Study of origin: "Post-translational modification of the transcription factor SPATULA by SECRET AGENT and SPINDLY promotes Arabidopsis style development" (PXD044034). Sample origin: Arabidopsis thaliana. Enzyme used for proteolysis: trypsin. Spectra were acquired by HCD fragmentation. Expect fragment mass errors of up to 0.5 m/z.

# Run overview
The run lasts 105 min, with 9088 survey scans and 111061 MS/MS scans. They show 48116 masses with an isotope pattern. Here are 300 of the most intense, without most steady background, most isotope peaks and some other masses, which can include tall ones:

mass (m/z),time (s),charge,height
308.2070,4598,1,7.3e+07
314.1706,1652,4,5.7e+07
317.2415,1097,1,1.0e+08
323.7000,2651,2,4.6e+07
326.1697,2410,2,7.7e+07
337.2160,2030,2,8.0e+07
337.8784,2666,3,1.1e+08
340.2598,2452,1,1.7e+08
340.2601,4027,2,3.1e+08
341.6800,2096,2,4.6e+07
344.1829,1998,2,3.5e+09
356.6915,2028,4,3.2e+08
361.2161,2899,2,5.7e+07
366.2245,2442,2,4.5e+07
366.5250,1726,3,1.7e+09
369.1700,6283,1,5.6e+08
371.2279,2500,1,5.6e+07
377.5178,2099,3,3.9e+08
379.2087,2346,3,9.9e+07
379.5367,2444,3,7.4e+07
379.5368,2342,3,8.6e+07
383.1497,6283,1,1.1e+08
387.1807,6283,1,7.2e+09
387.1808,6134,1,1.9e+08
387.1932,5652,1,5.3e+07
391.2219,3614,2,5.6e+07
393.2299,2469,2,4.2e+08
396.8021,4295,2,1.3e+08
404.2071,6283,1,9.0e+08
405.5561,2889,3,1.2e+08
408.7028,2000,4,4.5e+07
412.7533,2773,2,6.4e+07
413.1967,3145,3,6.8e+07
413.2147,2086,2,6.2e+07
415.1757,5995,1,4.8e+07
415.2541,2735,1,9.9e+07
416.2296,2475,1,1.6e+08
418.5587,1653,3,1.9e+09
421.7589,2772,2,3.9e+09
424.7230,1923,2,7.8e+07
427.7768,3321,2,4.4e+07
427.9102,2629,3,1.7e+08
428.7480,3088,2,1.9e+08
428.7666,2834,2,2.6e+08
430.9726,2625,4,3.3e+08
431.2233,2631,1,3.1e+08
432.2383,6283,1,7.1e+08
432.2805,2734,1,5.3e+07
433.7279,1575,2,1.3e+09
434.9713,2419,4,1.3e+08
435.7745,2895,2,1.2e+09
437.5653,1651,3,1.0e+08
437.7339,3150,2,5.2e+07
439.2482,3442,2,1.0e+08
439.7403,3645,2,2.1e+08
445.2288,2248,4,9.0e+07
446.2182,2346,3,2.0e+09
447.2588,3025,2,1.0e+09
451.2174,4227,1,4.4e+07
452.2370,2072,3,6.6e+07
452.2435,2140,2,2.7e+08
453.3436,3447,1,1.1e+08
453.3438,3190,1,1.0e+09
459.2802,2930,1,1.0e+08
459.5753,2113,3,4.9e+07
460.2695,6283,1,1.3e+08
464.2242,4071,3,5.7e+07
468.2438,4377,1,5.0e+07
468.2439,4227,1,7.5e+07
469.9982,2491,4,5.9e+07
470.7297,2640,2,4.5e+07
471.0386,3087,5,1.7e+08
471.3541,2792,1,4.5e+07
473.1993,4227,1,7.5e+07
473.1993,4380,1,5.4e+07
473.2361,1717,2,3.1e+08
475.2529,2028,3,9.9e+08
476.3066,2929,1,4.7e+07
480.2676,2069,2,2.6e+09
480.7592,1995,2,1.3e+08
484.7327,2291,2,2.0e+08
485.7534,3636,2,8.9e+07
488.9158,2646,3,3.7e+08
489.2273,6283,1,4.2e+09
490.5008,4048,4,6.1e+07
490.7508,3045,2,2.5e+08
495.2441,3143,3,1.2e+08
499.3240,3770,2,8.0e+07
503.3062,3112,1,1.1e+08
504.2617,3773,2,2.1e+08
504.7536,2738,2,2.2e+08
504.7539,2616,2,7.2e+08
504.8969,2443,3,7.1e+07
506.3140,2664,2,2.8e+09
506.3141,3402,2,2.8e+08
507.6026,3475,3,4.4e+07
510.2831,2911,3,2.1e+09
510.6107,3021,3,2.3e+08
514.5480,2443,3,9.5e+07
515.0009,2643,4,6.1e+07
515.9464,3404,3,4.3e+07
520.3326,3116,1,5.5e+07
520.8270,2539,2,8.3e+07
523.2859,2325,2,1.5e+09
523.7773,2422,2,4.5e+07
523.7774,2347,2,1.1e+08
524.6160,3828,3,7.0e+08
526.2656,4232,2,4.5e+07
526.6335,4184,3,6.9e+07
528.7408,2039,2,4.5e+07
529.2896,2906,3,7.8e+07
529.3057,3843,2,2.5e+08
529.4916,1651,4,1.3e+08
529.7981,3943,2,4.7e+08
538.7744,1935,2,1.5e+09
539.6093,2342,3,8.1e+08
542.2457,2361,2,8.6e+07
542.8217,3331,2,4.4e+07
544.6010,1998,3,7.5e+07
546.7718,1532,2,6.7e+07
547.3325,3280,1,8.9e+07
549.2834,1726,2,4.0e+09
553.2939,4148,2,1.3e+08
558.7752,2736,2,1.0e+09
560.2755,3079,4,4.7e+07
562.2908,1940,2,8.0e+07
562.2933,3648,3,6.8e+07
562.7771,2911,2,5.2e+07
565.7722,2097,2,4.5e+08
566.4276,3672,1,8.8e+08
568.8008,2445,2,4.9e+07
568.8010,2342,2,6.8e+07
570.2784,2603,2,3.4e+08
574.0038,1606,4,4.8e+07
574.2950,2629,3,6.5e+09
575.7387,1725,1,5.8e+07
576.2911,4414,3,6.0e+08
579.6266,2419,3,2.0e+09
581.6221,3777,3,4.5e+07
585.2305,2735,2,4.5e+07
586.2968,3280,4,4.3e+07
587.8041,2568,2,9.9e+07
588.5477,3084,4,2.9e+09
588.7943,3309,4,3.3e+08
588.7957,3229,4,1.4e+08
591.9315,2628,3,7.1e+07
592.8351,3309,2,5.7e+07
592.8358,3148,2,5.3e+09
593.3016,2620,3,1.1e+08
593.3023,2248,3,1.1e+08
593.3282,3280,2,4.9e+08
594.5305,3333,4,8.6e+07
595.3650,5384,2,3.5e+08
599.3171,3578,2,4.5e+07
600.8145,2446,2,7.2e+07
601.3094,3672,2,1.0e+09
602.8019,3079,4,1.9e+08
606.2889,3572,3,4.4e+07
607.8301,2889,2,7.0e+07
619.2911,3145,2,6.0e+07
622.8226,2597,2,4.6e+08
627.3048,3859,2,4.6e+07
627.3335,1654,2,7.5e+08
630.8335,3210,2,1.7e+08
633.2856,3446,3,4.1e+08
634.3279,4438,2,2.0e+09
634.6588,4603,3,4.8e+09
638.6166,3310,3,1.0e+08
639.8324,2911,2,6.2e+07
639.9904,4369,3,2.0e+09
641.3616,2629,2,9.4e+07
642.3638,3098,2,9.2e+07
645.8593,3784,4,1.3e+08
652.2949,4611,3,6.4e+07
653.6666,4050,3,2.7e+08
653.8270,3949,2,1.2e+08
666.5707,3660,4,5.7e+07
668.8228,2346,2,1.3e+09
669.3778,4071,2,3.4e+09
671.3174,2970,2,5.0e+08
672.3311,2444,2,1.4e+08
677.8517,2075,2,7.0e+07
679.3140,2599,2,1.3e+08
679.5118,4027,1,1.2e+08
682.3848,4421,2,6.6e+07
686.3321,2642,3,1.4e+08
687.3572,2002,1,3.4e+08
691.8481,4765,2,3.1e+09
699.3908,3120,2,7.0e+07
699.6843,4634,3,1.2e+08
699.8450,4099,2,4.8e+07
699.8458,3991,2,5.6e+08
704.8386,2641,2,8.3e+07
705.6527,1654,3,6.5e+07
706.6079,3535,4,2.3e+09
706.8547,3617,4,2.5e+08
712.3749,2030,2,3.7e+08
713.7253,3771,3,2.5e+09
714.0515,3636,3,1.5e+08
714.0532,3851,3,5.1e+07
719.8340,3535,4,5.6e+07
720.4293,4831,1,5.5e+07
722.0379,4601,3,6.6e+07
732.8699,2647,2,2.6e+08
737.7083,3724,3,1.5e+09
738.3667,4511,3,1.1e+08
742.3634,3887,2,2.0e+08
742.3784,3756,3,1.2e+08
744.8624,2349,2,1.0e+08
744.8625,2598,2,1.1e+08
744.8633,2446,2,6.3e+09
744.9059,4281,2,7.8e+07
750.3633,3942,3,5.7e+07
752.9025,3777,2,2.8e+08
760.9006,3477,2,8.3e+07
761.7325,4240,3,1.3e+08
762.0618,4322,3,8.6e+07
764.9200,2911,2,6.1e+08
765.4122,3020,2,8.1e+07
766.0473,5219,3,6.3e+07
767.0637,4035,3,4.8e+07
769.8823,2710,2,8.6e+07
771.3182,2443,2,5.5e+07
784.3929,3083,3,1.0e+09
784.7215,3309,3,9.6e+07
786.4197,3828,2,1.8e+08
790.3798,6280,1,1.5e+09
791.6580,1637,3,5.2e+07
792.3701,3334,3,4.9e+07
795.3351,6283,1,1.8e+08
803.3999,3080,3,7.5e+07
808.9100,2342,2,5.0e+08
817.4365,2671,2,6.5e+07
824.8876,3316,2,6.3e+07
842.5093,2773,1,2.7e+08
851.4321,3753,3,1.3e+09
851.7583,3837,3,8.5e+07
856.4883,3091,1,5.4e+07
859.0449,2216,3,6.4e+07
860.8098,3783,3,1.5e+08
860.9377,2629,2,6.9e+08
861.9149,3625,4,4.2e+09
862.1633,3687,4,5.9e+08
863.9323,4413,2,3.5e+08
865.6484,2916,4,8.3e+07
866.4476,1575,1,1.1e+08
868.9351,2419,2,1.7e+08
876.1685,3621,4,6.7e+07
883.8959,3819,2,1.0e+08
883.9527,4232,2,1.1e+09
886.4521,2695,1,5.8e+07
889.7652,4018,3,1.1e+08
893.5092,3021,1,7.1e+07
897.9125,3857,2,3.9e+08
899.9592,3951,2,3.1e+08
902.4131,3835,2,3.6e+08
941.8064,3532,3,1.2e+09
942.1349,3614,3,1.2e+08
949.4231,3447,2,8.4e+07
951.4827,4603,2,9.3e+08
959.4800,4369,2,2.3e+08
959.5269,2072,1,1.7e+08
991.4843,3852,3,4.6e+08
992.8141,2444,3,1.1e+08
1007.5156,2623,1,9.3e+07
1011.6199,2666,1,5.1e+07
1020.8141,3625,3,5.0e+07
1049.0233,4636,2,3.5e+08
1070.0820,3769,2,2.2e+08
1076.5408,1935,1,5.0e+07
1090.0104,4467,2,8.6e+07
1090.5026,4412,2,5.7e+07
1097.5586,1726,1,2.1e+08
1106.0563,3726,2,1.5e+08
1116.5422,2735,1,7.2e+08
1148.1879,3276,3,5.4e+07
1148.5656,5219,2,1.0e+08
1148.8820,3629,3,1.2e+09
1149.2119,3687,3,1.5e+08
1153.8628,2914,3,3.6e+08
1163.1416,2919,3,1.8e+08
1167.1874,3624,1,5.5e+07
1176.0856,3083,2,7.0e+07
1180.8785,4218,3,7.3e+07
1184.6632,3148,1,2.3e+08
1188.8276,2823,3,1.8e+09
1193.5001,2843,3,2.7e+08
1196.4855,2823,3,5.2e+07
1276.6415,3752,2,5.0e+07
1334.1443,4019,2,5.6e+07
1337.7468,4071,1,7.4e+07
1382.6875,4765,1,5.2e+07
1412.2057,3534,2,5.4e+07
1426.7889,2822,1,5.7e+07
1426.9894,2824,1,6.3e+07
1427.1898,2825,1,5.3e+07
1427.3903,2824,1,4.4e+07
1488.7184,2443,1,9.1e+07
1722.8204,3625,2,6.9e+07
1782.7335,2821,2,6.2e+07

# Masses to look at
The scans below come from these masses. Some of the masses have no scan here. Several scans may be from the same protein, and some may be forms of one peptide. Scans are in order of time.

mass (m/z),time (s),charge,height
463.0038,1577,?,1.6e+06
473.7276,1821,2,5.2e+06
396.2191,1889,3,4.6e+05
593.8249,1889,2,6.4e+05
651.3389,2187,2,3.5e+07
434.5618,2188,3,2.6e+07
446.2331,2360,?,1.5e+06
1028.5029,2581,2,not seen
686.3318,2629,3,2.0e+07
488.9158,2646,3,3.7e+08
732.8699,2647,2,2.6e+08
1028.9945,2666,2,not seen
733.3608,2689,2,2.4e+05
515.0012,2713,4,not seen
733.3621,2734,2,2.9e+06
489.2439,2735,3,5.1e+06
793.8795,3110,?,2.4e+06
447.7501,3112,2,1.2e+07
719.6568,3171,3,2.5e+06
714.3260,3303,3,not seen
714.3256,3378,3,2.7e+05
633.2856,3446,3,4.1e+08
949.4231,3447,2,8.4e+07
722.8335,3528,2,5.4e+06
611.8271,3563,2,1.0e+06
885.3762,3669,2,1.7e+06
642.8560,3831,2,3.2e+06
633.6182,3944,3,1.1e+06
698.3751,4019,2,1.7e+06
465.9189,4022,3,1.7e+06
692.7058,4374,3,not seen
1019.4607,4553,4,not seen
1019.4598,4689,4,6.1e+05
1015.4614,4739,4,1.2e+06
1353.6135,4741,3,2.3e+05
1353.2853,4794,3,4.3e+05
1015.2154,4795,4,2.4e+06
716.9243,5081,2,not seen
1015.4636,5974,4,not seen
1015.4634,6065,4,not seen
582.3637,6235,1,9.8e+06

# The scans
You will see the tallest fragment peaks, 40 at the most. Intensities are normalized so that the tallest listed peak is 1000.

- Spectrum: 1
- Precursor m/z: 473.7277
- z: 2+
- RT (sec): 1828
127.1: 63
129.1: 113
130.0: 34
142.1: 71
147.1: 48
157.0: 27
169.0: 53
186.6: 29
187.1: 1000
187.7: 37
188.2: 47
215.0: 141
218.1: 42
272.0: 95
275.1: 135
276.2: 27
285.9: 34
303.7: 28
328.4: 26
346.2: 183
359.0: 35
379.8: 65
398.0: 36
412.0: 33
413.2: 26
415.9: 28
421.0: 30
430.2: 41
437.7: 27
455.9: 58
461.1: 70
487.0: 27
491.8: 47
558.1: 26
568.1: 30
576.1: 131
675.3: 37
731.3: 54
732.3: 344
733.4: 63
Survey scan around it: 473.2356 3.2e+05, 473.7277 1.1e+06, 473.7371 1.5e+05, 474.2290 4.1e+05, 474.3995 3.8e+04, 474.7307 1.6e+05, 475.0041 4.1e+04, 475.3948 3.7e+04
Suggested sequence: DVGVDN[Deamidated]AGAK
Certainty: high
Fragment assignments: {"y1 +K": 147.1, "y2 +A": 218.1, "y3 +G": 275.1, "y4 +A": 346.2, "y5 +N[Deamidated]": 461.1, "y6 +D": 576.1, "y7 +V": 675.3, "y8 +G": 732.3, "b2 +DV": 215.0, "b3 +G": 272.0, "y1-H2O": 129.1, "a2": 187.1, "y8 isotope": 733.4}

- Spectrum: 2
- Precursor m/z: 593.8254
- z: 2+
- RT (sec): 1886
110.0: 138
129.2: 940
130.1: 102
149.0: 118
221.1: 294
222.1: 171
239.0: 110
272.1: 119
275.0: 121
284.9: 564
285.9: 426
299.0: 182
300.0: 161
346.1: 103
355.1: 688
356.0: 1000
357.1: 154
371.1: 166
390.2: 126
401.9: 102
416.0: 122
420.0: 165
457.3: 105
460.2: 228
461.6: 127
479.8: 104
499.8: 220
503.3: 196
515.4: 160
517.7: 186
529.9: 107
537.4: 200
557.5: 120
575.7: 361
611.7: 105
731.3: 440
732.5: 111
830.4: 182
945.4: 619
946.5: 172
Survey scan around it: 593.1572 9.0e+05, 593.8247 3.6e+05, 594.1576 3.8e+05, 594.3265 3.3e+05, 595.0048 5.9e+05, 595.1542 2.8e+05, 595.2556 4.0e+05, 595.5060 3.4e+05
Suggested sequence: IKDVGVDNAGAK
Certainty: high
Fragment assignments: {"y3 +GAK": 275.0, "y4 +A": 346.1, "y5 +N": 460.2, "y8 +GVD": 731.3, "y9 +V": 830.4, "y10 +D": 945.4, "y11++ +K": 537.4, "y1-H2O or y3-H2O++": 129.2, "y10 isotope": 946.5}

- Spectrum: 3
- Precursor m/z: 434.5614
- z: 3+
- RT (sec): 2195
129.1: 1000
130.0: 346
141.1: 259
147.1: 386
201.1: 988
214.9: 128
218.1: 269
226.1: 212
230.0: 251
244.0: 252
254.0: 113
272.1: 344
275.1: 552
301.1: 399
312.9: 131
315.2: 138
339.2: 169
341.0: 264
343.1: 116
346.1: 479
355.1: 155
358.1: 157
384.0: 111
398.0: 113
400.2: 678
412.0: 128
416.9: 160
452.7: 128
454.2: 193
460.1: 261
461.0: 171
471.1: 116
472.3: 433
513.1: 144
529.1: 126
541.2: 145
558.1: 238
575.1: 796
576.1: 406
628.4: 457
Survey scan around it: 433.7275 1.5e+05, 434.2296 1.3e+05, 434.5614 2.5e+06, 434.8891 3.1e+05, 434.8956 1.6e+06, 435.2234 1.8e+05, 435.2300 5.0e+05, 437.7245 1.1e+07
Against scan 2, this peptide measures about 115.03 Da heavier. The peaks in common include that scan's y3, y4 and y5.
Suggested sequence: DIKDVGVDNAGAK
Certainty: high
Fragment assignments: {"y1 +K": 147.1, "y2 +A": 218.1, "y3 +G": 275.1, "y4 +A": 346.1, "y5 +N": 460.1, "y6 +D": 575.1, "b4": 472.3, "b6 +VG": 628.4, "b6++": 315.2, "y1-H2O": 129.1, "b3-H2O": 339.2, "b4-H2O": 454.2, "a2": 201.1, "y6 isotope": 576.1}

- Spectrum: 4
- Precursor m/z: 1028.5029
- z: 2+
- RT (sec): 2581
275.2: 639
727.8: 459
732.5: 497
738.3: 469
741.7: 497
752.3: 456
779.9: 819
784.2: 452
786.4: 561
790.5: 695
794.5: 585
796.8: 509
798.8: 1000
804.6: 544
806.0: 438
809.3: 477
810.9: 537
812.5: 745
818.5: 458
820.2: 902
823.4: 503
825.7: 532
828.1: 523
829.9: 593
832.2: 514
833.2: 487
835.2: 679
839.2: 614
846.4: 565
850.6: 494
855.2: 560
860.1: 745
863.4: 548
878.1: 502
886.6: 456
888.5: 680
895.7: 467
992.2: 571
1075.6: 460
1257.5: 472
Suggested sequence: YENGKYDIKDVGVDNAGAK
Certainty: fairly high
Fragment assignments: {"y3 +GAK": 275.2, "y16++": 825.7, "b6-NH3": 738.3}

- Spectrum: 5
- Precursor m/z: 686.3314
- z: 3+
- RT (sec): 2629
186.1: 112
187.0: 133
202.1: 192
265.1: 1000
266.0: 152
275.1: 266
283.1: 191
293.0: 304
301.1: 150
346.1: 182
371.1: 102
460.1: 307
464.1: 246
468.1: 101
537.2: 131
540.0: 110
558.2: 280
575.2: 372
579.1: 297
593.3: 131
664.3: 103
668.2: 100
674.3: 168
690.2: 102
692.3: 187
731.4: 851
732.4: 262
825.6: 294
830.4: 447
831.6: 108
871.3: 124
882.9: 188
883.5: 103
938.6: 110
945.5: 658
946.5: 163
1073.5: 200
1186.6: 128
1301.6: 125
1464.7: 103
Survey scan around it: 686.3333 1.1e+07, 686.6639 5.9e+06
Against scan 3, the neutral mass is about 755.31 Da heavier. Shared peaks include that scan's y3, y4, y5 and y6.
Suggested sequence: YEN[Deamidated]GKYDIKDVGVDNAGAK
Certainty: fairly high
Fragment assignments: {"y3 +GAK": 275.1, "y4 +A": 346.1, "y5 +N": 460.1, "y6 +D": 575.2, "y7 +V": 674.3, "y8 +G": 731.4, "y9 +V": 830.4, "y10 +D": 945.5, "y11 +K": 1073.5, "y11++": 537.2, "y12 +I": 1186.6, "y13 +D": 1301.6, "y14 +Y": 1464.7, "y16++ +GK": 825.6, "b2 +YE": 293.0, "b5 +N[Deamidated]GK": 593.3, "b7 +YD": 871.3, "b11++": 664.3, "b12++ +G": 692.3, "y6-NH3": 558.2, "y10-H2O++": 464.1, "a2": 265.1, "y17++ or b16-H2O++": 882.9, "y8 isotope": 732.4, "y9 isotope": 831.6, "y10 isotope": 946.5}

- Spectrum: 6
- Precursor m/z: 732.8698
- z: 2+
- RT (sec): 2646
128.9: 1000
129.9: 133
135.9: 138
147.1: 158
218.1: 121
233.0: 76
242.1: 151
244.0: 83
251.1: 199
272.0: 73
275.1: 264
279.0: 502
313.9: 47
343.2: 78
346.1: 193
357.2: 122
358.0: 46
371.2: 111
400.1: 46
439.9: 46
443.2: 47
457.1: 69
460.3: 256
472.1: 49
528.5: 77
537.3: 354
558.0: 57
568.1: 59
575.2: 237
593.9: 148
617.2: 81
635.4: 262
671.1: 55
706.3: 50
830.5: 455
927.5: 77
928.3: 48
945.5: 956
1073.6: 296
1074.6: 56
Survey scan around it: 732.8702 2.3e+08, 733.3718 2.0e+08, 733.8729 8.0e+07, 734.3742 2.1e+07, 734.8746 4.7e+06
Compared with scan 3, this peptide measures about 163.06 Da heavier. Recurring here: scan 3's y1, y2, y3, y4, y5 and y6. Shifted by that mass: scan 3's b4 to 635.4 (b5 here).
Suggested sequence: YDIKDVGVDNAGAK
Certainty: high
Fragment assignments: {"y1 +K": 147.1, "y2 +A": 218.1, "y3 +G": 275.1, "y4 +A": 346.1, "y5 +N": 460.3, "y6 +D": 575.2, "y9 +VGV": 830.5, "y10 +D": 945.5, "y11 +K": 1073.6, "y11++": 537.3, "y12++ +I": 593.9, "b2 +YD": 279.0, "b5 +IKD": 635.4, "y1-H2O": 128.9, "y5-NH3": 443.2, "y8-H2O++": 357.2, "y10-H2O": 927.5, "y11-H2O++": 528.5, "b5-H2O": 617.2, "a2": 251.1, "a6": 706.3, "y11 isotope": 1074.6}

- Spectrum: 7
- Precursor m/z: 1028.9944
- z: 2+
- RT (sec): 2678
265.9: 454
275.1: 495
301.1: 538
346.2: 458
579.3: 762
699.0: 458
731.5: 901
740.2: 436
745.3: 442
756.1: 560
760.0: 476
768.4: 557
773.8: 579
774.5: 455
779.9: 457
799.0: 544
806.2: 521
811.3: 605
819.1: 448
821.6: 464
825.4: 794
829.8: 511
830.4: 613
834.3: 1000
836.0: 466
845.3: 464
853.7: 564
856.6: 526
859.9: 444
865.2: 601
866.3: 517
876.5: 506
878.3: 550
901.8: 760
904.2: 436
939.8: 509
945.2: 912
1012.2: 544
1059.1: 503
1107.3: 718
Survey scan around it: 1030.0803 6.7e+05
Suggested sequence: YEN[Deamidated]GKYDIKDVGVDNAGAK
Certainty: very low
Fragment assignments: {"y3 +GAK": 275.1, "y4 +A": 346.2, "y8": 731.5, "y9 +V": 830.4, "y10 +D": 945.2, "y16++": 825.4, "b6": 756.1}

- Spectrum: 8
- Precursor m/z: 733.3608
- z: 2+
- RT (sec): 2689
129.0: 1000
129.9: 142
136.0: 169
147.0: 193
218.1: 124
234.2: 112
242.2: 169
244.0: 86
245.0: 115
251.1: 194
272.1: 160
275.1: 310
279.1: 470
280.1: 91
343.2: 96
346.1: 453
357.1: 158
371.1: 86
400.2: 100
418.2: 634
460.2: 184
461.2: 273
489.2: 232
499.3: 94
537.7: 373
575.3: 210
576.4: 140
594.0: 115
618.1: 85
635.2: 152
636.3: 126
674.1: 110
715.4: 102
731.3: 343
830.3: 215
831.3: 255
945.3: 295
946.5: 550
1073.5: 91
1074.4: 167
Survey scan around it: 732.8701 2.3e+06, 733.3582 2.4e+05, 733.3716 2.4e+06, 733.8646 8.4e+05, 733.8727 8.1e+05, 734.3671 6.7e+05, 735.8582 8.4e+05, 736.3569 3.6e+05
Against scan 6, the neutral mass is about 0.98 Da heavier. Shared peaks include scan 6's b2, b5, y1, y2, y3, y4 and y11++.
Suggested sequence: YDIKDVGVDN[Deamidated]AGAK
Certainty: low
Fragment assignments: {"y1 +K": 147.0, "y2 +A": 218.1, "y3 +G": 275.1, "y4 +A": 346.1, "y5 +N[Deamidated]": 461.2, "y9": 831.3, "y10 +D": 946.5, "y11 +K": 1074.4, "y11++": 537.7, "b2 +YD": 279.1, "b5 +IKD": 635.2, "y1-H2O": 129.0, "b5-NH3": 618.1, "a2": 251.1}

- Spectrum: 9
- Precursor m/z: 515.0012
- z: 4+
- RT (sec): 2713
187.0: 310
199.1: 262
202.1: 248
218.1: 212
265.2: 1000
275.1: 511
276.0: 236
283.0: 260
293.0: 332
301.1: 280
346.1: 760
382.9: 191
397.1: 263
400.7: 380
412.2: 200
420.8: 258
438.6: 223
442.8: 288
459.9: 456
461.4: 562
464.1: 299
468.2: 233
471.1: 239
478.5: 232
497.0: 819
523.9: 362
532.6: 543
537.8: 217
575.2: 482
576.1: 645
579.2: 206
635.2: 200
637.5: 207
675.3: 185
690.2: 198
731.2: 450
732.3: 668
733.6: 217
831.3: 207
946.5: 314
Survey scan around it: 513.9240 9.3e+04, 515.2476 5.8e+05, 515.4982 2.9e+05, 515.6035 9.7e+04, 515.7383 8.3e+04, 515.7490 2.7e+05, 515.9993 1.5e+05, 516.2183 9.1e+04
The same neutral mass as scan 5, at another charge. A modification may sit on another residue here, which would move the fragments between the two sites. Shared peaks include scan 5's b2, y3 and y4.
Suggested sequence: YENGKYDIKDVGVDN[Deamidated]AGAK
Certainty: fairly high
Fragment assignments: {"y2 +AK": 218.1, "y3 +G": 275.1, "y4 +A": 346.1, "y6 +DN[Deamidated]": 576.1, "y7 +V": 675.3, "y8 +G": 732.3, "y9 +V": 831.3, "y10 +D": 946.5, "y11++ +K": 537.8, "y14++ +YDI": 733.6, "b2 +YE": 293.0, "b4 +NG": 464.1, "b11+++": 442.8, "b5-NH3": 575.2, "a2": 265.2}

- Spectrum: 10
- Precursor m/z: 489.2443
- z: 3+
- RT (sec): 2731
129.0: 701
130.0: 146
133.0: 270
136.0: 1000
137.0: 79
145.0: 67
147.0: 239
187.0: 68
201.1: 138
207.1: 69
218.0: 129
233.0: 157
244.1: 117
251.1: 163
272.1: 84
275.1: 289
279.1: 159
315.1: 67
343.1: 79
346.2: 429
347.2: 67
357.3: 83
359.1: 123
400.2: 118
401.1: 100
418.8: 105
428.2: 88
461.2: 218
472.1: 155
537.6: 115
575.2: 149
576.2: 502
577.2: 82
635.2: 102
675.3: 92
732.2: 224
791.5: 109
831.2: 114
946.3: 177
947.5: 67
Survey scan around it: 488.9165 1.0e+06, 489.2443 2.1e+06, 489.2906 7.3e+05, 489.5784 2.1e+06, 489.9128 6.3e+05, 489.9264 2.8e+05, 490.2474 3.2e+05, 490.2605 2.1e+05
Relative to scan 6, this peptide measures about 0.99 Da heavier. Recurring here: that scan's b2, b5, y1, y2, y3, y4 and y11++.
Suggested sequence: YDIKDVGVDN[Deamidated]AGAK
Certainty: high
Fragment assignments: {"y1 +K": 147.0, "y2 +A": 218.0, "y3 +G": 275.1, "y4 +A": 346.2, "y5 +N[Deamidated]": 461.2, "y6 +D": 576.2, "y7 +V": 675.3, "y8 +G": 732.2, "y9 +V": 831.2, "y10 +D": 946.3, "y11++ +K": 537.6, "b2 +YD": 279.1, "b5 +IKD": 635.2, "y1-H2O": 129.0, "y2-NH3": 201.1, "a2": 251.1, "imm. Y": 136.0, "y6 isotope": 577.2, "y10 isotope": 947.5}

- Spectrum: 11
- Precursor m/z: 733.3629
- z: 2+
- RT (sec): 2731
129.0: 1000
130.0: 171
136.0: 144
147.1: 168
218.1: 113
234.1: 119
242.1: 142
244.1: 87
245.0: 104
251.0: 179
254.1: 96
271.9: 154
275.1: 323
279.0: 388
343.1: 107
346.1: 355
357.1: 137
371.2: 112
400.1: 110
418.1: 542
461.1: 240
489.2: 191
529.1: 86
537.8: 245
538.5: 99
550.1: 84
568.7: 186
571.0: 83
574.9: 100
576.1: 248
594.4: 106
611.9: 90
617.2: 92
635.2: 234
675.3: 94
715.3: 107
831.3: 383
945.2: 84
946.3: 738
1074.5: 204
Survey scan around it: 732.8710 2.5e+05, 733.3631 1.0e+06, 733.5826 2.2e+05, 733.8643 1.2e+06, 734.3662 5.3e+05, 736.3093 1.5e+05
The same neutral mass as scan 10, at another charge and at about the same time. Recurring here: scan 10's y3, y4, y5, y6, y7, y9, y10 and y11++.
Suggested sequence: YDIKDVGVDN[Deamidated]AGAK
Certainty: high
Fragment assignments: {"y1 +K": 147.1, "y2 +A": 218.1, "y3 +G": 275.1, "y4 +A": 346.1, "y5 +N[Deamidated]": 461.1, "y6 +D": 576.1, "y7 +V": 675.3, "y9 +VG": 831.3, "y10 +D": 946.3, "y11 +K": 1074.5, "y11++": 537.8, "y12++ +I": 594.4, "b2 +YD": 279.0, "b5 +IKD": 635.2, "y1-H2O": 129.0, "b5-H2O": 617.2, "a2": 251.0}

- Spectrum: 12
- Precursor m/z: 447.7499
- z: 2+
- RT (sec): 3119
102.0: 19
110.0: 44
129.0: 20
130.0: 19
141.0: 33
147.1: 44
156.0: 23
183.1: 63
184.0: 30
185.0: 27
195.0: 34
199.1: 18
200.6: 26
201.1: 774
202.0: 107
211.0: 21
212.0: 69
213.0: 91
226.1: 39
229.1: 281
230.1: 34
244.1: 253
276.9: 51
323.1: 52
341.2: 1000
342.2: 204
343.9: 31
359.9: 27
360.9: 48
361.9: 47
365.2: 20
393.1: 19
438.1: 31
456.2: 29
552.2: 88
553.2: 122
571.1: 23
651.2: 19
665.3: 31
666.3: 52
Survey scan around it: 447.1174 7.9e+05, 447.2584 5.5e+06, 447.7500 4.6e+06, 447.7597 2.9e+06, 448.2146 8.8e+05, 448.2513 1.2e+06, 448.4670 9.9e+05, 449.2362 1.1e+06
Suggested sequence: DLLPN[Deamidated]PPK
Certainty: high
Fragment assignments: {"y1 +K": 147.1, "y2 +P": 244.1, "y3 +P": 341.2, "y4 +N[Deamidated]": 456.2, "y5 +P": 553.2, "y6 +L": 666.3, "b2 +DL": 229.1, "b3 +L": 342.2, "b6 +PN[Deamidated]P": 651.2, "y1-H2O": 129.0, "y2-H2O": 226.1, "y3-H2O": 323.1, "b2-H2O": 211.0, "a2": 201.1}

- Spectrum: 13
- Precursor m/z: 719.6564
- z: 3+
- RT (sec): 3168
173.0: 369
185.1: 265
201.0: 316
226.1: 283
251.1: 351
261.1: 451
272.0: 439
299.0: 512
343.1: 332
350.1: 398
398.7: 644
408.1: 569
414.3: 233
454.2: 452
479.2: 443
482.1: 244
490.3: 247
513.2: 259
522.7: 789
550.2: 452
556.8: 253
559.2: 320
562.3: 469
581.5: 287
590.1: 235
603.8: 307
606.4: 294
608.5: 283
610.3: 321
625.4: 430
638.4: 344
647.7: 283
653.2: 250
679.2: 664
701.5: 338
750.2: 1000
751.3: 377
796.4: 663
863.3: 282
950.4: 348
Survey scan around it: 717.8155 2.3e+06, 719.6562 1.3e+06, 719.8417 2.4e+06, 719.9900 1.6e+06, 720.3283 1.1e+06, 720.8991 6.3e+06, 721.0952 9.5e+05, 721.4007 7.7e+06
Suggested sequence: NKHM[Oxidation]N[Deamidated]ADTDYSIAEAAFNK
Certainty: low
Alternative assignments: N[Deamidated]KHM[Oxidation]NADTDYSIAEAAFNK - very low
Fragment assignments, assuming the first: {"y2 +NK": 261.1, "y3 +F": 408.1, "y4 +A": 479.2, "y5 +A": 550.2, "y6 +E": 679.2, "y7 +A": 750.2, "y8 +I": 863.3, "y9 +S": 950.4, "b9++": 522.7, "b11++ +YS": 647.7, "b2-NH3": 226.1, "y7 isotope": 751.3}

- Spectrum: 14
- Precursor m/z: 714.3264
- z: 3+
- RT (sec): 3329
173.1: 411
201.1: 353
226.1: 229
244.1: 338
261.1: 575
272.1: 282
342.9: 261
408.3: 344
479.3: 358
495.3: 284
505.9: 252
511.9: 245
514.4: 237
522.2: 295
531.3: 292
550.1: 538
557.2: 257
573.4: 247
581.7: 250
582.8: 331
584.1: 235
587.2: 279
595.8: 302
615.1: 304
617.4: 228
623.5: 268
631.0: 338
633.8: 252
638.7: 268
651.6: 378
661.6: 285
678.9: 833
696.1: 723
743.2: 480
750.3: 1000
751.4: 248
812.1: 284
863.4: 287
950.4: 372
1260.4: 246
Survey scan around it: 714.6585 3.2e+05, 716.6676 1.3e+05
Suggested sequence: NKHMN[Deamidated]ADTDYSIAEAAFNK
Certainty: low
Alternative assignments: N[Deamidated]KHMNADTDYSIAEAAFNK - low
Fragment assignments, assuming the first: {"y2 +NK": 261.1, "y3 +F": 408.3, "y4 +A": 479.3, "y5 +A": 550.1, "y7 +AE": 750.3, "y8 +I": 863.4, "y9 +S": 950.4, "y10++ +Y": 557.2, "y11++ +D": 615.1, "y17+++": 633.8, "b7": 812.1, "b12++": 696.1, "b14+++ +AE": 531.3, "b2-NH3": 226.1, "b9-H2O++": 505.9, "b10-H2O++": 587.2, "b11-H2O": 1260.4, "b11-H2O++": 631.0, "y7 isotope": 751.4}

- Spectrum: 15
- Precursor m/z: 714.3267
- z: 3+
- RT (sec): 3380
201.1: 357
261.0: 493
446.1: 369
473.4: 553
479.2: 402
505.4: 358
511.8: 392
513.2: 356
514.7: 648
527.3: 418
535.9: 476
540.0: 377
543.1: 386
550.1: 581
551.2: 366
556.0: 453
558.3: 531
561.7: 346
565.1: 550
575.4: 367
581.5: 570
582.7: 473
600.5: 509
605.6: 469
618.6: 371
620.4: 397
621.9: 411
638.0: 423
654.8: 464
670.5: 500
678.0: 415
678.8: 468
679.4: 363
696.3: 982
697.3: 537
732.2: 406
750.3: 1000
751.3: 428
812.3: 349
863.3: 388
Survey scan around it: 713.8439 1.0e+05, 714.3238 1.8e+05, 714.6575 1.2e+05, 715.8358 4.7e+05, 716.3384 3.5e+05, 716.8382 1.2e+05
Suggested sequence: N[Deamidated]KHMNADTDYSIAEAAFNK
Certainty: medium
Alternative assignments: NKHMN[Deamidated]ADTDYSIAEAAFNK - very low
Fragment assignments, assuming the first: {"y2 +NK": 261.0, "y4 +AF": 479.2, "y5 +A": 550.1, "y6 +E": 679.4, "y7 +A": 750.3, "y8 +I": 863.3, "b7": 812.3, "b9++ +TD": 514.7, "b12++ +YSI": 696.3, "y7 isotope": 751.3}

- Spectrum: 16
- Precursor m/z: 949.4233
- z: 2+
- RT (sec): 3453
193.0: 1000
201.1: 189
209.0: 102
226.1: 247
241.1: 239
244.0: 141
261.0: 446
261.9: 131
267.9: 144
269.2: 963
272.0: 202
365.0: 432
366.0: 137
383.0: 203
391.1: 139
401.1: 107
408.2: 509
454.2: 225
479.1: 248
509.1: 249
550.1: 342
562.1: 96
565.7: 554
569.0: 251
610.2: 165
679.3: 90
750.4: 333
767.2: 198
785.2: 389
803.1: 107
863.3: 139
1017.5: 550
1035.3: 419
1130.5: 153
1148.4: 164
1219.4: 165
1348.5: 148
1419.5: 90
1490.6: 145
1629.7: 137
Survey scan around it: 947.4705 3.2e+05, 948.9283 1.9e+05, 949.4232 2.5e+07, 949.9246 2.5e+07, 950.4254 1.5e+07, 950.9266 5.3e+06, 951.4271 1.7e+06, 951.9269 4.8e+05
Suggested sequence: HMNADTDYSIAEAAFNK
Certainty: high
Fragment assignments: {"y2 +NK": 261.0, "y3 +F": 408.2, "y4 +A": 479.1, "y5 +A": 550.1, "y6 +E": 679.3, "y7 +A": 750.4, "y8 +I": 863.3, "y15": 1629.7, "b2 +HM": 269.2, "b3 +N": 383.0, "b4 +A": 454.2, "b5 +D": 569.0, "b7 +TD": 785.2, "b9 +YS": 1035.3, "b10 +I": 1148.4, "b11 +A": 1219.4, "b11++": 610.2, "b12 +E": 1348.5, "b13 +A": 1419.5, "b14 +A": 1490.6, "y2-NH3": 244.0, "y3-NH3": 391.1, "b3-H2O": 365.0, "b7-H2O": 767.2, "b10-H2O": 1130.5, "a2": 241.1}

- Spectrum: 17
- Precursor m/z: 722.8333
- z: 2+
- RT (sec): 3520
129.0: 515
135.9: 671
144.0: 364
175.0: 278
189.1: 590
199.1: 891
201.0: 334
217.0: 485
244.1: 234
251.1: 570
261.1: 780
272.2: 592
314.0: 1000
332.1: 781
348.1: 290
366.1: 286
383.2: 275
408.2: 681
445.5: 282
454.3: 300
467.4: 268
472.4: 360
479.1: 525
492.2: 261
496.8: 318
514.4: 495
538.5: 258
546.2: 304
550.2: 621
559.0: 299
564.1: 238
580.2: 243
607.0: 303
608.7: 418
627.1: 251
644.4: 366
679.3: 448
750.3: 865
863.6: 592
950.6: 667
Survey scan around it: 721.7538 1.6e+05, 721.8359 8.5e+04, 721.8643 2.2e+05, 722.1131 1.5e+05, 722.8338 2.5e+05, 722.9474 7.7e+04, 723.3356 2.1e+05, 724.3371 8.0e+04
Compared with scan 16, the neutral mass is about 453.18 Da lighter. The peaks in common include scan 16's y2, y3, y4, y5, y6 and y7. Moved by the same mass: scan 16's b7 to 332.1 (b3 here).
Suggested sequence: DTDYSIAEAAFNK
Certainty: high
Fragment assignments: {"y2 +NK": 261.1, "y3 +F": 408.2, "y4 +A": 479.1, "y5 +A": 550.2, "y6 +E": 679.3, "y7 +A": 750.3, "y9 +SI": 950.6, "b2 +DT": 217.0, "b3 +D": 332.1, "y1-H2O": 129.0, "y2-NH3": 244.1, "b2-H2O": 199.1, "b3-H2O": 314.0, "b5-H2O": 564.1, "a2": 189.1, "imm. Y": 135.9}

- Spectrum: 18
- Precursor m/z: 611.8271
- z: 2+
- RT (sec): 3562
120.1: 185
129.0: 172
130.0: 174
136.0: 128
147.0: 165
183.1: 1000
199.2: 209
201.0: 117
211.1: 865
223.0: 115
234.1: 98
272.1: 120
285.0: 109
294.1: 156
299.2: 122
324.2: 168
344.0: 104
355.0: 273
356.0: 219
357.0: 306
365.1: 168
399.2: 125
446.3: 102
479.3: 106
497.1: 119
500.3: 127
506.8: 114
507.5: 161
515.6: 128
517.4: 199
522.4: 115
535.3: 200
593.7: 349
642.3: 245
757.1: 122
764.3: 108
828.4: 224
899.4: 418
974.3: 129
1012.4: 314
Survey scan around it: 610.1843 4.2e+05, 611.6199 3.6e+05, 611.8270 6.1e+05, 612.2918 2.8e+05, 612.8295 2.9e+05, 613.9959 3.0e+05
Suggested sequence: PLIAADGGYAFK
Certainty: high
Fragment assignments: {"y1 +K": 147.0, "y2 +F": 294.1, "y3 +A": 365.1, "y6 +GGY": 642.3, "y8 +AD": 828.4, "y9 +A": 899.4, "y10 +I": 1012.4, "y10++": 506.8, "b2 +PL": 211.1, "b3 +I": 324.2, "y1-H2O": 129.0, "y1-NH3": 130.0, "a2": 183.1, "imm. F": 120.1, "imm. Y": 136.0}

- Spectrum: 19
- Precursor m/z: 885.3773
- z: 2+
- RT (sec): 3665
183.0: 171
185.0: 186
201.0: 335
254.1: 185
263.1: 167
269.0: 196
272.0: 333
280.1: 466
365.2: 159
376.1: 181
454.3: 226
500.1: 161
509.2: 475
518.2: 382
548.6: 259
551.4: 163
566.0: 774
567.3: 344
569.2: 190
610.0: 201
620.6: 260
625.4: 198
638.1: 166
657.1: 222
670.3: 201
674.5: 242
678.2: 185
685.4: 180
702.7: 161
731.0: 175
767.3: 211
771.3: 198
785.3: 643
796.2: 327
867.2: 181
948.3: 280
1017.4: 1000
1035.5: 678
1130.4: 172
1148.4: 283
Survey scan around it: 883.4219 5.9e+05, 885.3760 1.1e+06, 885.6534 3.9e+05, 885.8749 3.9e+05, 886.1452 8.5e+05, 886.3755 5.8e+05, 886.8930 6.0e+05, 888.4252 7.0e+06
Relative to scan 16, this peptide measures about 128.09 Da lighter. Recurring here: that scan's b2, b4, b5, b7, b9 and b10. Shifted by that mass: that scan's y3 to 280.1 (y2 here).
Suggested sequence: HMNADTDYSIAEAAFN
Certainty: high
Fragment assignments: {"y2 +FN": 280.1, "b2 +HM": 269.0, "b4 +NA": 454.3, "b5 +D": 569.2, "b6 +T": 670.3, "b7 +D": 785.3, "b8 +Y": 948.3, "b9 +S": 1035.5, "b9++": 518.2, "b10 +I": 1148.4, "y2-NH3": 263.1, "b3-H2O": 365.2, "b7-H2O": 767.3, "b9-H2O": 1017.4, "b10-H2O": 1130.4}

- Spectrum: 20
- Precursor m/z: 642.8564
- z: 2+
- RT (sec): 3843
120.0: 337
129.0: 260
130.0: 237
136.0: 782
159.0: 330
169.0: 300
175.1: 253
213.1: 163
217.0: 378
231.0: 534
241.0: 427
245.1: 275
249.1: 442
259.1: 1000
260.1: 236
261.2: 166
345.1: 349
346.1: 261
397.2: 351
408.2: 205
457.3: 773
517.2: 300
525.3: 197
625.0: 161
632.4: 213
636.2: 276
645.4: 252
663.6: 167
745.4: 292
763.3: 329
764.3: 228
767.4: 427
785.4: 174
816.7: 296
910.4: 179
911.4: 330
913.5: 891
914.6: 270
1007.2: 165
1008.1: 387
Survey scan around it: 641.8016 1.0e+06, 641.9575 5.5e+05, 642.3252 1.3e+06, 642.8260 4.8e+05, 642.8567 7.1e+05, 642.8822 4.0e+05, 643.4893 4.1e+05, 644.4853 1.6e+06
Suggested sequence: EEIPALDKELK
Certainty: high
Fragment assignments: {"y2 +LK": 260.1, "y4 +KE": 517.2, "y5 +D": 632.4, "y6 +L": 745.4, "y8 +PA": 913.5, "y8++": 457.3, "b2 +EE": 259.1, "y1-H2O": 129.0, "b2-H2O": 241.0, "a2": 231.0, "y8 isotope": 914.6}

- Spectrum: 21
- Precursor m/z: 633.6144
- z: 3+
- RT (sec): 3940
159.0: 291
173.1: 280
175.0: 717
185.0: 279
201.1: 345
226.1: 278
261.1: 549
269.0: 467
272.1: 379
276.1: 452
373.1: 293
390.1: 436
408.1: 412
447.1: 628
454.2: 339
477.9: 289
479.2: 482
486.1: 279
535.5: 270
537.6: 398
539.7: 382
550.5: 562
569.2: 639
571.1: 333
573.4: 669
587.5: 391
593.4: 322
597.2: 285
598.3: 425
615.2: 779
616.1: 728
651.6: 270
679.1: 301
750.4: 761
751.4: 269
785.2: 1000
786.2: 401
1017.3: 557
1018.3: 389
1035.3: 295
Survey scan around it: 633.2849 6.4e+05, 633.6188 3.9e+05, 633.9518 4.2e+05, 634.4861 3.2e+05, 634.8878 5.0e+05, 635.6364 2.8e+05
Suggested sequence: HMNADTDYSIAEAAFNK picked at isotope +1
Certainty: low
Fragment assignments: {"y2 +NK": 261.1, "y3 +F": 408.1, "y4 +A": 479.2, "y5 +A": 550.5, "y6 +E": 679.1, "y7 +A": 750.4, "y11++": 615.2, "b2 +HM": 269.0, "b4 +NA": 454.2, "b5 +D": 569.2, "b7 +TD": 785.2, "b9 +YS": 1035.3, "y3-H2O": 390.1, "y7 isotope": 751.4, "b7 isotope": 786.2}

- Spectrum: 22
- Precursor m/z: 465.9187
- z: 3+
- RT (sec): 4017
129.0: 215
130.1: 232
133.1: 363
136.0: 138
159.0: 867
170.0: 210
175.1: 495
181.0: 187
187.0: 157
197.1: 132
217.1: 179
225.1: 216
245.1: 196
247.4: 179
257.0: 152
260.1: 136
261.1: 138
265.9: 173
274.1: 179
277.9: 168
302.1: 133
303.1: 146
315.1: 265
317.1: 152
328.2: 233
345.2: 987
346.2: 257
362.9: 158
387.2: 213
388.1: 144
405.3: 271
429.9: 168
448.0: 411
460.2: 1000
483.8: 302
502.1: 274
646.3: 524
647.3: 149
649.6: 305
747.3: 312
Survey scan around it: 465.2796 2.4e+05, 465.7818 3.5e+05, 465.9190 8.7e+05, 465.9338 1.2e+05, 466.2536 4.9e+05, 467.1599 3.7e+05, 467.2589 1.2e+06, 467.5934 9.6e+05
Suggested sequence: KLYPFTWDAVR
Certainty: high
Fragment assignments: {"y1 +R": 175.1, "y2 +V": 274.1, "y3 +A": 345.2, "y4 +D": 460.2, "y5 +W": 646.3, "y6 +T": 747.3, "y7++ +F": 448.0, "b3 +KLY": 405.3, "b4 +P": 502.1, "b2-NH3": 225.1, "b3-H2O": 387.2, "imm. Y": 136.0, "imm. W": 159.0, "y5 isotope": 647.3}

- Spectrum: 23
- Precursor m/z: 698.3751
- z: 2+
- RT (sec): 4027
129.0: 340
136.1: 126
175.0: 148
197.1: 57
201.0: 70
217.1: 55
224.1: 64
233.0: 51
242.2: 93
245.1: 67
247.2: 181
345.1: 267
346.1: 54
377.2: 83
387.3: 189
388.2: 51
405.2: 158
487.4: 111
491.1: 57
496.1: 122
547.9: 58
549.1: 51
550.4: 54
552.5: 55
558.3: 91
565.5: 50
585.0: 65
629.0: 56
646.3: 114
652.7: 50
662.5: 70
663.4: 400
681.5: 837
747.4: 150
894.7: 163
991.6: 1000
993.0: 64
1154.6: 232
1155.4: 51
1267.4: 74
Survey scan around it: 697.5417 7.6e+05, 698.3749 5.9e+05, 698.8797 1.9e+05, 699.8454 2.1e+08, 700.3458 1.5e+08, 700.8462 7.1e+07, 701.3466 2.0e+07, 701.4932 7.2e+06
The same neutral mass as scan 22, at another charge and at about the same time. The peaks in common include that scan's b3, y1, y3, y5 and y6.
Suggested sequence: KLYPFTWDAVR
Certainty: high
Fragment assignments: {"y1 +R": 175.0, "y3 +AV": 345.1, "y5 +WD": 646.3, "y6 +T": 747.4, "y8 +PF": 991.6, "y8++": 496.1, "y9 +Y": 1154.6, "b2 +KL": 242.2, "b3 +Y": 405.2, "y8-H2O++": 487.4, "b2-H2O": 224.1, "b3-H2O": 387.3, "a3": 377.2, "imm. Y": 136.1, "y9 isotope": 1155.4}

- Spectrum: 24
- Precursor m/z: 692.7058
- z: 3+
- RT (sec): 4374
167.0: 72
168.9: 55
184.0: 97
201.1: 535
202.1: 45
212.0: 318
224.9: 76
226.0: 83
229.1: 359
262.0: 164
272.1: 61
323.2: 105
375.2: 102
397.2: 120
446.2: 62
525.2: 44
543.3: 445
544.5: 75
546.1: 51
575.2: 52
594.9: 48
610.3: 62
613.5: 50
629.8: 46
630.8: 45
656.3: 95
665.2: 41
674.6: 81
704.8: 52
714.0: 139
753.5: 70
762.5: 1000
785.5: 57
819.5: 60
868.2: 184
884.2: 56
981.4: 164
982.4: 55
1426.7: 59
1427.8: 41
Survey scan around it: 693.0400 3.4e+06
Suggested sequence: DLLPNPPKTWEEIPALDK
Certainty: high
Fragment assignments: {"y2 +DK": 262.0, "y3 +L": 375.2, "y4 +A": 446.2, "y5 +P": 543.3, "y5++": 272.1, "y7 +EI": 785.5, "y12": 1426.7, "y12++": 714.0, "y13++ +P": 762.5, "y14++ +N": 819.5, "y15++ +P": 868.2, "y17++ +LL": 981.4, "b2 +DL": 229.1, "y12-H2O++": 704.8, "y13-H2O++": 753.5, "a2": 201.1, "y6 or y11-H2O++": 656.3, "y5 isotope": 544.5, "y12 isotope": 1427.8}

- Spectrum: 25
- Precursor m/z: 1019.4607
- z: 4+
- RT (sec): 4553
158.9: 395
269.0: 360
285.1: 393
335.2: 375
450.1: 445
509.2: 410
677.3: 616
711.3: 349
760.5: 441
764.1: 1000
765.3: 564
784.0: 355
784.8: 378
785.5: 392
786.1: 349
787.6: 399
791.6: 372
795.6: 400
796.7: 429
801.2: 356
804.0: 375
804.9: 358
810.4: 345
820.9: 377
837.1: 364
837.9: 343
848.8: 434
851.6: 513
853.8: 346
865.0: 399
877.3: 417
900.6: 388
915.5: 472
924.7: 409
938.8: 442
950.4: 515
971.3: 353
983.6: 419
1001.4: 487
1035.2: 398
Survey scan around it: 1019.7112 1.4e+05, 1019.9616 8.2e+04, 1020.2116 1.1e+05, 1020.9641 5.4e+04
Suggested sequence: HMNADTDYSIAEAAFNKGETAM[Oxidation]TIN[Deamidated]GPWAWSNIDTSK
Certainty: low
Alternative assignments: HMNADTDYSIAEAAFN[Deamidated]KGETAM[Oxidation]TINGPWAWSNIDTSK - very low; HMNADTDYSIAEAAFNKGETAM[Oxidation]TINGPWAWSNIDTSK picked at isotope +1 - very low
Fragment assignments, assuming the first: {"y3 +TSK": 335.2, "y4 +D": 450.1, "y6 +NI": 677.3, "y7 +S": 764.1, "y8 +W": 950.4, "b2 +HM": 269.0, "b5++ +NAD": 285.1, "b9": 1035.2, "b26+++": 924.7, "imm. W": 158.9}

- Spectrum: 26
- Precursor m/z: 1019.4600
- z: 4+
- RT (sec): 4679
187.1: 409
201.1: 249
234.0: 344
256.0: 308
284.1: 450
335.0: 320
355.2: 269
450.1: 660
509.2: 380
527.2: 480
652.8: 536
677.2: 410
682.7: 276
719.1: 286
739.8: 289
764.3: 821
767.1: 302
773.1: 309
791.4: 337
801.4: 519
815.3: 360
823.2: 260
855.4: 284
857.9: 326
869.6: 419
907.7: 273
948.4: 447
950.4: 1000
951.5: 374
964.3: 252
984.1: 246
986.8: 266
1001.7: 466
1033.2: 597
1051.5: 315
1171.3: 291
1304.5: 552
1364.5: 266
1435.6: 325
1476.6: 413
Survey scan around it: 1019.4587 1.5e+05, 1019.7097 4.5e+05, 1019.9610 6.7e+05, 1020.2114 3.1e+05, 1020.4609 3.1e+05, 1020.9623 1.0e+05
Suggested sequence: HM[Oxidation]NADTDYSIAEAAFNKGETAMTIN[Deamidated]GPWAWSNIDTSK
Certainty: medium
Fragment assignments: {"y2 +SK": 234.0, "y3 +T": 335.0, "y4 +D": 450.1, "y6 +NI": 677.2, "y7 +S": 764.3, "y8 +W": 950.4, "y11 +PWA": 1304.5, "y11++": 652.8, "y13 +N[Deamidated]G": 1476.6, "b8": 964.3, "b12": 1364.5, "b12++": 682.7, "b13 +A": 1435.6, "b17++": 948.4, "y8 isotope": 951.5}

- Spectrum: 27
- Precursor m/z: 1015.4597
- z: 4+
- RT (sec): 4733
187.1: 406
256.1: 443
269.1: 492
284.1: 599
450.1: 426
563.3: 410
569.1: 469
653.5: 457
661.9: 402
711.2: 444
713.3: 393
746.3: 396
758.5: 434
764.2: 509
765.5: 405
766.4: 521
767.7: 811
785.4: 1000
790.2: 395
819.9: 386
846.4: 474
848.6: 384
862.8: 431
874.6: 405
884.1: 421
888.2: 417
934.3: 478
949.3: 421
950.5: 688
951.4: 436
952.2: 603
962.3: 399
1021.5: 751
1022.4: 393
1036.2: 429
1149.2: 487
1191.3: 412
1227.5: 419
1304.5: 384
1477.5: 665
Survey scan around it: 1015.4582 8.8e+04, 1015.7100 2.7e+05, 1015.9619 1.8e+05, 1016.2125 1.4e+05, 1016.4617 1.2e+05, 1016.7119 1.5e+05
Suggested sequence: no confident match

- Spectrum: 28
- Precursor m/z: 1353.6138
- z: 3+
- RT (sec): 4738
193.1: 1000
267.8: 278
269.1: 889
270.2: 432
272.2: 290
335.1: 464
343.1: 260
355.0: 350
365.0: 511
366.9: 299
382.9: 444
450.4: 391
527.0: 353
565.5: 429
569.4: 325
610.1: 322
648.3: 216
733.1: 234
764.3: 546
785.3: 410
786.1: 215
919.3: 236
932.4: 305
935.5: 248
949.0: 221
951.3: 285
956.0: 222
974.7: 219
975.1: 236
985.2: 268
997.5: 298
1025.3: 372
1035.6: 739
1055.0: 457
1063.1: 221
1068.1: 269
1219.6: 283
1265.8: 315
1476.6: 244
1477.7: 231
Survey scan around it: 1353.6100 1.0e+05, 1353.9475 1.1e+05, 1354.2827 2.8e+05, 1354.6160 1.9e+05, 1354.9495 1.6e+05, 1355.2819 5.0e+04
Relative to scan 16, this peptide measures about 2160.99 Da heavier. Recurring here: scan 16's b2, b5, b7, b9, b11 and b11++.
Suggested sequence: HMNADTDYSIAEAAFNKGETAMTIN[Deamidated]GPWAWSNIDTSK
Certainty: medium
Fragment assignments: {"y3 +TSK": 335.1, "y4 +D": 450.4, "y7 +SNI": 764.3, "y13": 1476.6, "y18++": 997.5, "b2 +HM": 269.1, "b5 +NAD": 569.4, "b7 +TD": 785.3, "b9 +YS": 1035.6, "b11 +IA": 1219.6, "b11++": 610.1, "b26+++": 919.3, "a3": 355.0, "y7++ or b3": 382.9, "y13 isotope": 1477.7}

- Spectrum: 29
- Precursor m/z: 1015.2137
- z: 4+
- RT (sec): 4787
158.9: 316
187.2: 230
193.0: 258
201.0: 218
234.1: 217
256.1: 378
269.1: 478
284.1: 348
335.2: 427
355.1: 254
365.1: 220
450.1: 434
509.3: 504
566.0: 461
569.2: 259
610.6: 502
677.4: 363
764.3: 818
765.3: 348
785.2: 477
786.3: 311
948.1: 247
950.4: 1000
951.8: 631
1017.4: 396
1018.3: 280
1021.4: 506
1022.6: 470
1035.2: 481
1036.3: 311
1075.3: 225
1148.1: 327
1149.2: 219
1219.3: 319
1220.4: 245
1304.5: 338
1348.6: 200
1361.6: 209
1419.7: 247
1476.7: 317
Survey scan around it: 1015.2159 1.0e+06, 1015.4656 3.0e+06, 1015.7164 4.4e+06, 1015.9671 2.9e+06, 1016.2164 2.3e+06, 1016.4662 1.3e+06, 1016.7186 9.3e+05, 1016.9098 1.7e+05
Compared with scan 16, the neutral mass is about 2159.99 Da heavier. Shared peaks include scan 16's b2, b5, b7, b9, b11 and b12.
Suggested sequence: HMNADTDYSIAEAAFNKGETAMTINGPWAWSNIDTSK
Certainty: high
Fragment assignments: {"y2 +SK": 234.1, "y3 +T": 335.2, "y4 +D": 450.1, "y6 +NI": 677.4, "y7 +S": 764.3, "y8 +W": 950.4, "y9 +A": 1021.4, "y11 +PW": 1304.5, "y12 +G": 1361.6, "b2 +HM": 269.1, "b5 +NAD": 569.2, "b7 +TD": 785.2, "b8 +Y": 948.1, "b9 +S": 1035.2, "b11 +IA": 1219.3, "b12 +E": 1348.6, "b3-H2O": 365.1, "a3": 355.1, "b20-H2O++ or b20-NH3++": 1075.3, "b13 or y26++": 1419.7, "imm. W": 158.9, "y7 isotope": 765.3, "b7 isotope": 786.3, "b9 isotope": 1036.3, "b11 isotope": 1220.4}

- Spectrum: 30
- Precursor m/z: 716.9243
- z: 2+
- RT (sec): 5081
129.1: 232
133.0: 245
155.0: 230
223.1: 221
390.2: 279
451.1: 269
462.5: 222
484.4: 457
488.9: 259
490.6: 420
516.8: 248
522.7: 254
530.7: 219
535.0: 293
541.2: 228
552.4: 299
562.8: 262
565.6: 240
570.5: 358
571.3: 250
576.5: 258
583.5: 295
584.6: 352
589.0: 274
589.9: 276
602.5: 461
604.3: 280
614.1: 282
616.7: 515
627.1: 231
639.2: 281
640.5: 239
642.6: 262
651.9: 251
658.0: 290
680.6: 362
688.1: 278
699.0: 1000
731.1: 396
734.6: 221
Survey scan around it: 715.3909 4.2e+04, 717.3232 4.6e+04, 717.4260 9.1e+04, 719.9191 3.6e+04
Suggested sequence: no confident match

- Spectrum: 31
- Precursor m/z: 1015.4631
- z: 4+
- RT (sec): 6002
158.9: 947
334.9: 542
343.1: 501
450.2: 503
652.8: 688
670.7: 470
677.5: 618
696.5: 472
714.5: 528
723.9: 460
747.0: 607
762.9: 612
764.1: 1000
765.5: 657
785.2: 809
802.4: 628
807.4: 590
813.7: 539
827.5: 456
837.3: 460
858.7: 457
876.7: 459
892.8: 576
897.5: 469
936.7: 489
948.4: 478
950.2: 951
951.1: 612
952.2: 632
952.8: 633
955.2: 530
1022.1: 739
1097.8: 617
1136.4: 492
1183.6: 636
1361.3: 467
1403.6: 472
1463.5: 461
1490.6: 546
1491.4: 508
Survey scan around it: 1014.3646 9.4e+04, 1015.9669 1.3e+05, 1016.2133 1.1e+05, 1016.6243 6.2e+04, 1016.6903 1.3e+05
Suggested sequence: HMNADTDYSIAEAAFNKGETAMTINGPWAWSNIDTSK picked at isotope +1
Certainty: low
Alternative assignments: HMNADTDYSIAEAAFNKGETAMTIN[Deamidated]GPWAWSNIDTSK - very low; HMNADTDYSIAEAAFN[Deamidated]KGETAMTINGPWAWSNIDTSK - very low
Fragment assignments, assuming the first: {"y3 +TSK": 334.9, "y4 +D": 450.2, "y7 +SNI": 764.1, "y8 +W": 950.2, "y11++ +PWA": 652.8, "y12 +G": 1361.3, "b7": 785.2, "b8 +Y": 948.4, "b14": 1490.6, "imm. W": 158.9, "y8 isotope": 951.1, "b14 isotope": 1491.4}

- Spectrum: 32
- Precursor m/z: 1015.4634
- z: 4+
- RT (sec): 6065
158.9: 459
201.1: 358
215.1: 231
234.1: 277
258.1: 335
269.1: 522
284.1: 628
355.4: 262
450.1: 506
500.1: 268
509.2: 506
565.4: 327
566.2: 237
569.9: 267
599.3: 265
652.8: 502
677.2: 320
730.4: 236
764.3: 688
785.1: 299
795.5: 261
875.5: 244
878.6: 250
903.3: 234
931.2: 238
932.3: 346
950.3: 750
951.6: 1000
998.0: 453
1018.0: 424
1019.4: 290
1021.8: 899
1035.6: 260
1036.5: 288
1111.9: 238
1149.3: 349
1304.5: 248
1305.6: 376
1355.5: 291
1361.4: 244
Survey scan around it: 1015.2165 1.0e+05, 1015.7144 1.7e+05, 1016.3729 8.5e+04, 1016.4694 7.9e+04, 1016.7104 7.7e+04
Suggested sequence: HMN[Deamidated]ADTDYSIAEAAFNKGETAMTINGPWAWSNIDTSK
Certainty: very low
Alternative assignments: HMNADTDYSIAEAAFNKGETAMTINGPWAWSNIDTSK picked at isotope +1 - very low; HMNADTDYSIAEAAFNKGETAMTIN[Deamidated]GPWAWSNIDTSK - very low
Fragment assignments, assuming the first: {"y2 +SK": 234.1, "y4 +DT": 450.1, "y6 +NI": 677.2, "y7 +S": 764.3, "y8 +W": 950.3, "y11 +PWA": 1304.5, "y11++": 652.8, "y12 +G": 1361.4, "y25++": 1355.5, "b2 +HM": 269.1, "b5 +N[Deamidated]AD": 569.9, "b9": 1036.5, "b10 +I": 1149.3, "b27+++": 951.6, "b8-H2O": 931.2, "b9-NH3": 1019.4, "imm. W": 158.9}

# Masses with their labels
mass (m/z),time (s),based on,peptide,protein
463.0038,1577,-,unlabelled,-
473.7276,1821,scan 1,DVGVDN[Deamidated]AGAK,malE
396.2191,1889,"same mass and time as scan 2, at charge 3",IKDVGVDNAGAK,malE
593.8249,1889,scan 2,IKDVGVDNAGAK,malE
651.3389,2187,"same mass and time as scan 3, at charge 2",DIKDVGVDNAGAK,malE
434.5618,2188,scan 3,DIKDVGVDNAGAK,malE
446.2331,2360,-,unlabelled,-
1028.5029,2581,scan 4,YENGKYDIKDVGVDNAGAK,malE
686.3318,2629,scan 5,YEN[Deamidated]GKYDIKDVGVDNAGAK,malE
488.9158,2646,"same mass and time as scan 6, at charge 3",YDIKDVGVDNAGAK,malE
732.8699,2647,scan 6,YDIKDVGVDNAGAK,malE
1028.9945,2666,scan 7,YEN[Deamidated]GKYDIKDVGVDNAGAK (only a guess),"malE, if the peptide is right"
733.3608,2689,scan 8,YDIKDVGVDN[Deamidated]AGAK (uncertain),"malE, if the peptide is right"
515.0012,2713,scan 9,YENGKYDIKDVGVDN[Deamidated]AGAK,malE
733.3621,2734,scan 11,YDIKDVGVDN[Deamidated]AGAK,malE
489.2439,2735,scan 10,YDIKDVGVDN[Deamidated]AGAK,malE
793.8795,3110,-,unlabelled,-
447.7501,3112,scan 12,DLLPN[Deamidated]PPK,malE
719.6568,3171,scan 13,NKHM[Oxidation]N[Deamidated]ADTDYSIAEAAFNK (site uncertain),malE
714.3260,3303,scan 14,NKHMN[Deamidated]ADTDYSIAEAAFNK (site uncertain),malE
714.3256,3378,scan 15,N[Deamidated]KHMNADTDYSIAEAAFNK (site uncertain),malE
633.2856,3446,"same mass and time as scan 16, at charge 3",HMNADTDYSIAEAAFNK,malE
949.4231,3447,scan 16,HMNADTDYSIAEAAFNK,malE
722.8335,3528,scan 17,DTDYSIAEAAFNK,malE
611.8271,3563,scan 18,PLIAADGGYAFK,malE
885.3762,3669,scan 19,HMNADTDYSIAEAAFN,malE
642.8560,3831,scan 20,EEIPALDKELK,malE
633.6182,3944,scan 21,HMNADTDYSIAEAAFNK picked at isotope +1 (uncertain),"malE, if the peptide is right"
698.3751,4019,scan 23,KLYPFTWDAVR,malE
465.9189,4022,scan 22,KLYPFTWDAVR,malE
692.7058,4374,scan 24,DLLPNPPKTWEEIPALDK,malE
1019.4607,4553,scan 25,HMNADTDYSIAEAAFNKGETAM[Oxidation]TIN[Deamidated]GPWAWSNIDTSK (uncertain),"malE, if the peptide is right"
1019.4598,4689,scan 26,HM[Oxidation]NADTDYSIAEAAFNKGETAMTIN[Deamidated]GPWAWSNIDTSK (uncertain),"malE, if the peptide is right"
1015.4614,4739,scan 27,unlabelled,-
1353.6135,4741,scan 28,HMNADTDYSIAEAAFNKGETAMTIN[Deamidated]GPWAWSNIDTSK (uncertain),"malE, if the peptide is right"
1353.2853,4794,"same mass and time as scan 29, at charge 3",HMNADTDYSIAEAAFNKGETAMTINGPWAWSNIDTSK,malE
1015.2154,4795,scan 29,HMNADTDYSIAEAAFNKGETAMTINGPWAWSNIDTSK,malE
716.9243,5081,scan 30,unlabelled,-
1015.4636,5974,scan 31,HMNADTDYSIAEAAFNKGETAMTINGPWAWSNIDTSK picked at isotope +1 (modification uncertain),malE
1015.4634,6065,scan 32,HMN[Deamidated]ADTDYSIAEAAFNKGETAMTINGPWAWSNIDTSK (only a guess),"malE, if the peptide is right"
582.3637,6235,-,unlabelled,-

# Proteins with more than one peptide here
- Scans 1, 2, 3, 4, 5, 6, 9, 10, 11, 12, 13, 14, 15, 16, 17, 18, 19, 20, 22, 23, 24, 29 and 31: 15 peptides of Maltose/maltodextrin-binding periplasmic protein (malE, P0AEX9, Escherichia coli). These scans cover residues 114-124, 146-166, 185-215 and 227-265 of its 396 residues. Scans 7, 8, 21, 25, 26, 28 and 32 may belong here too.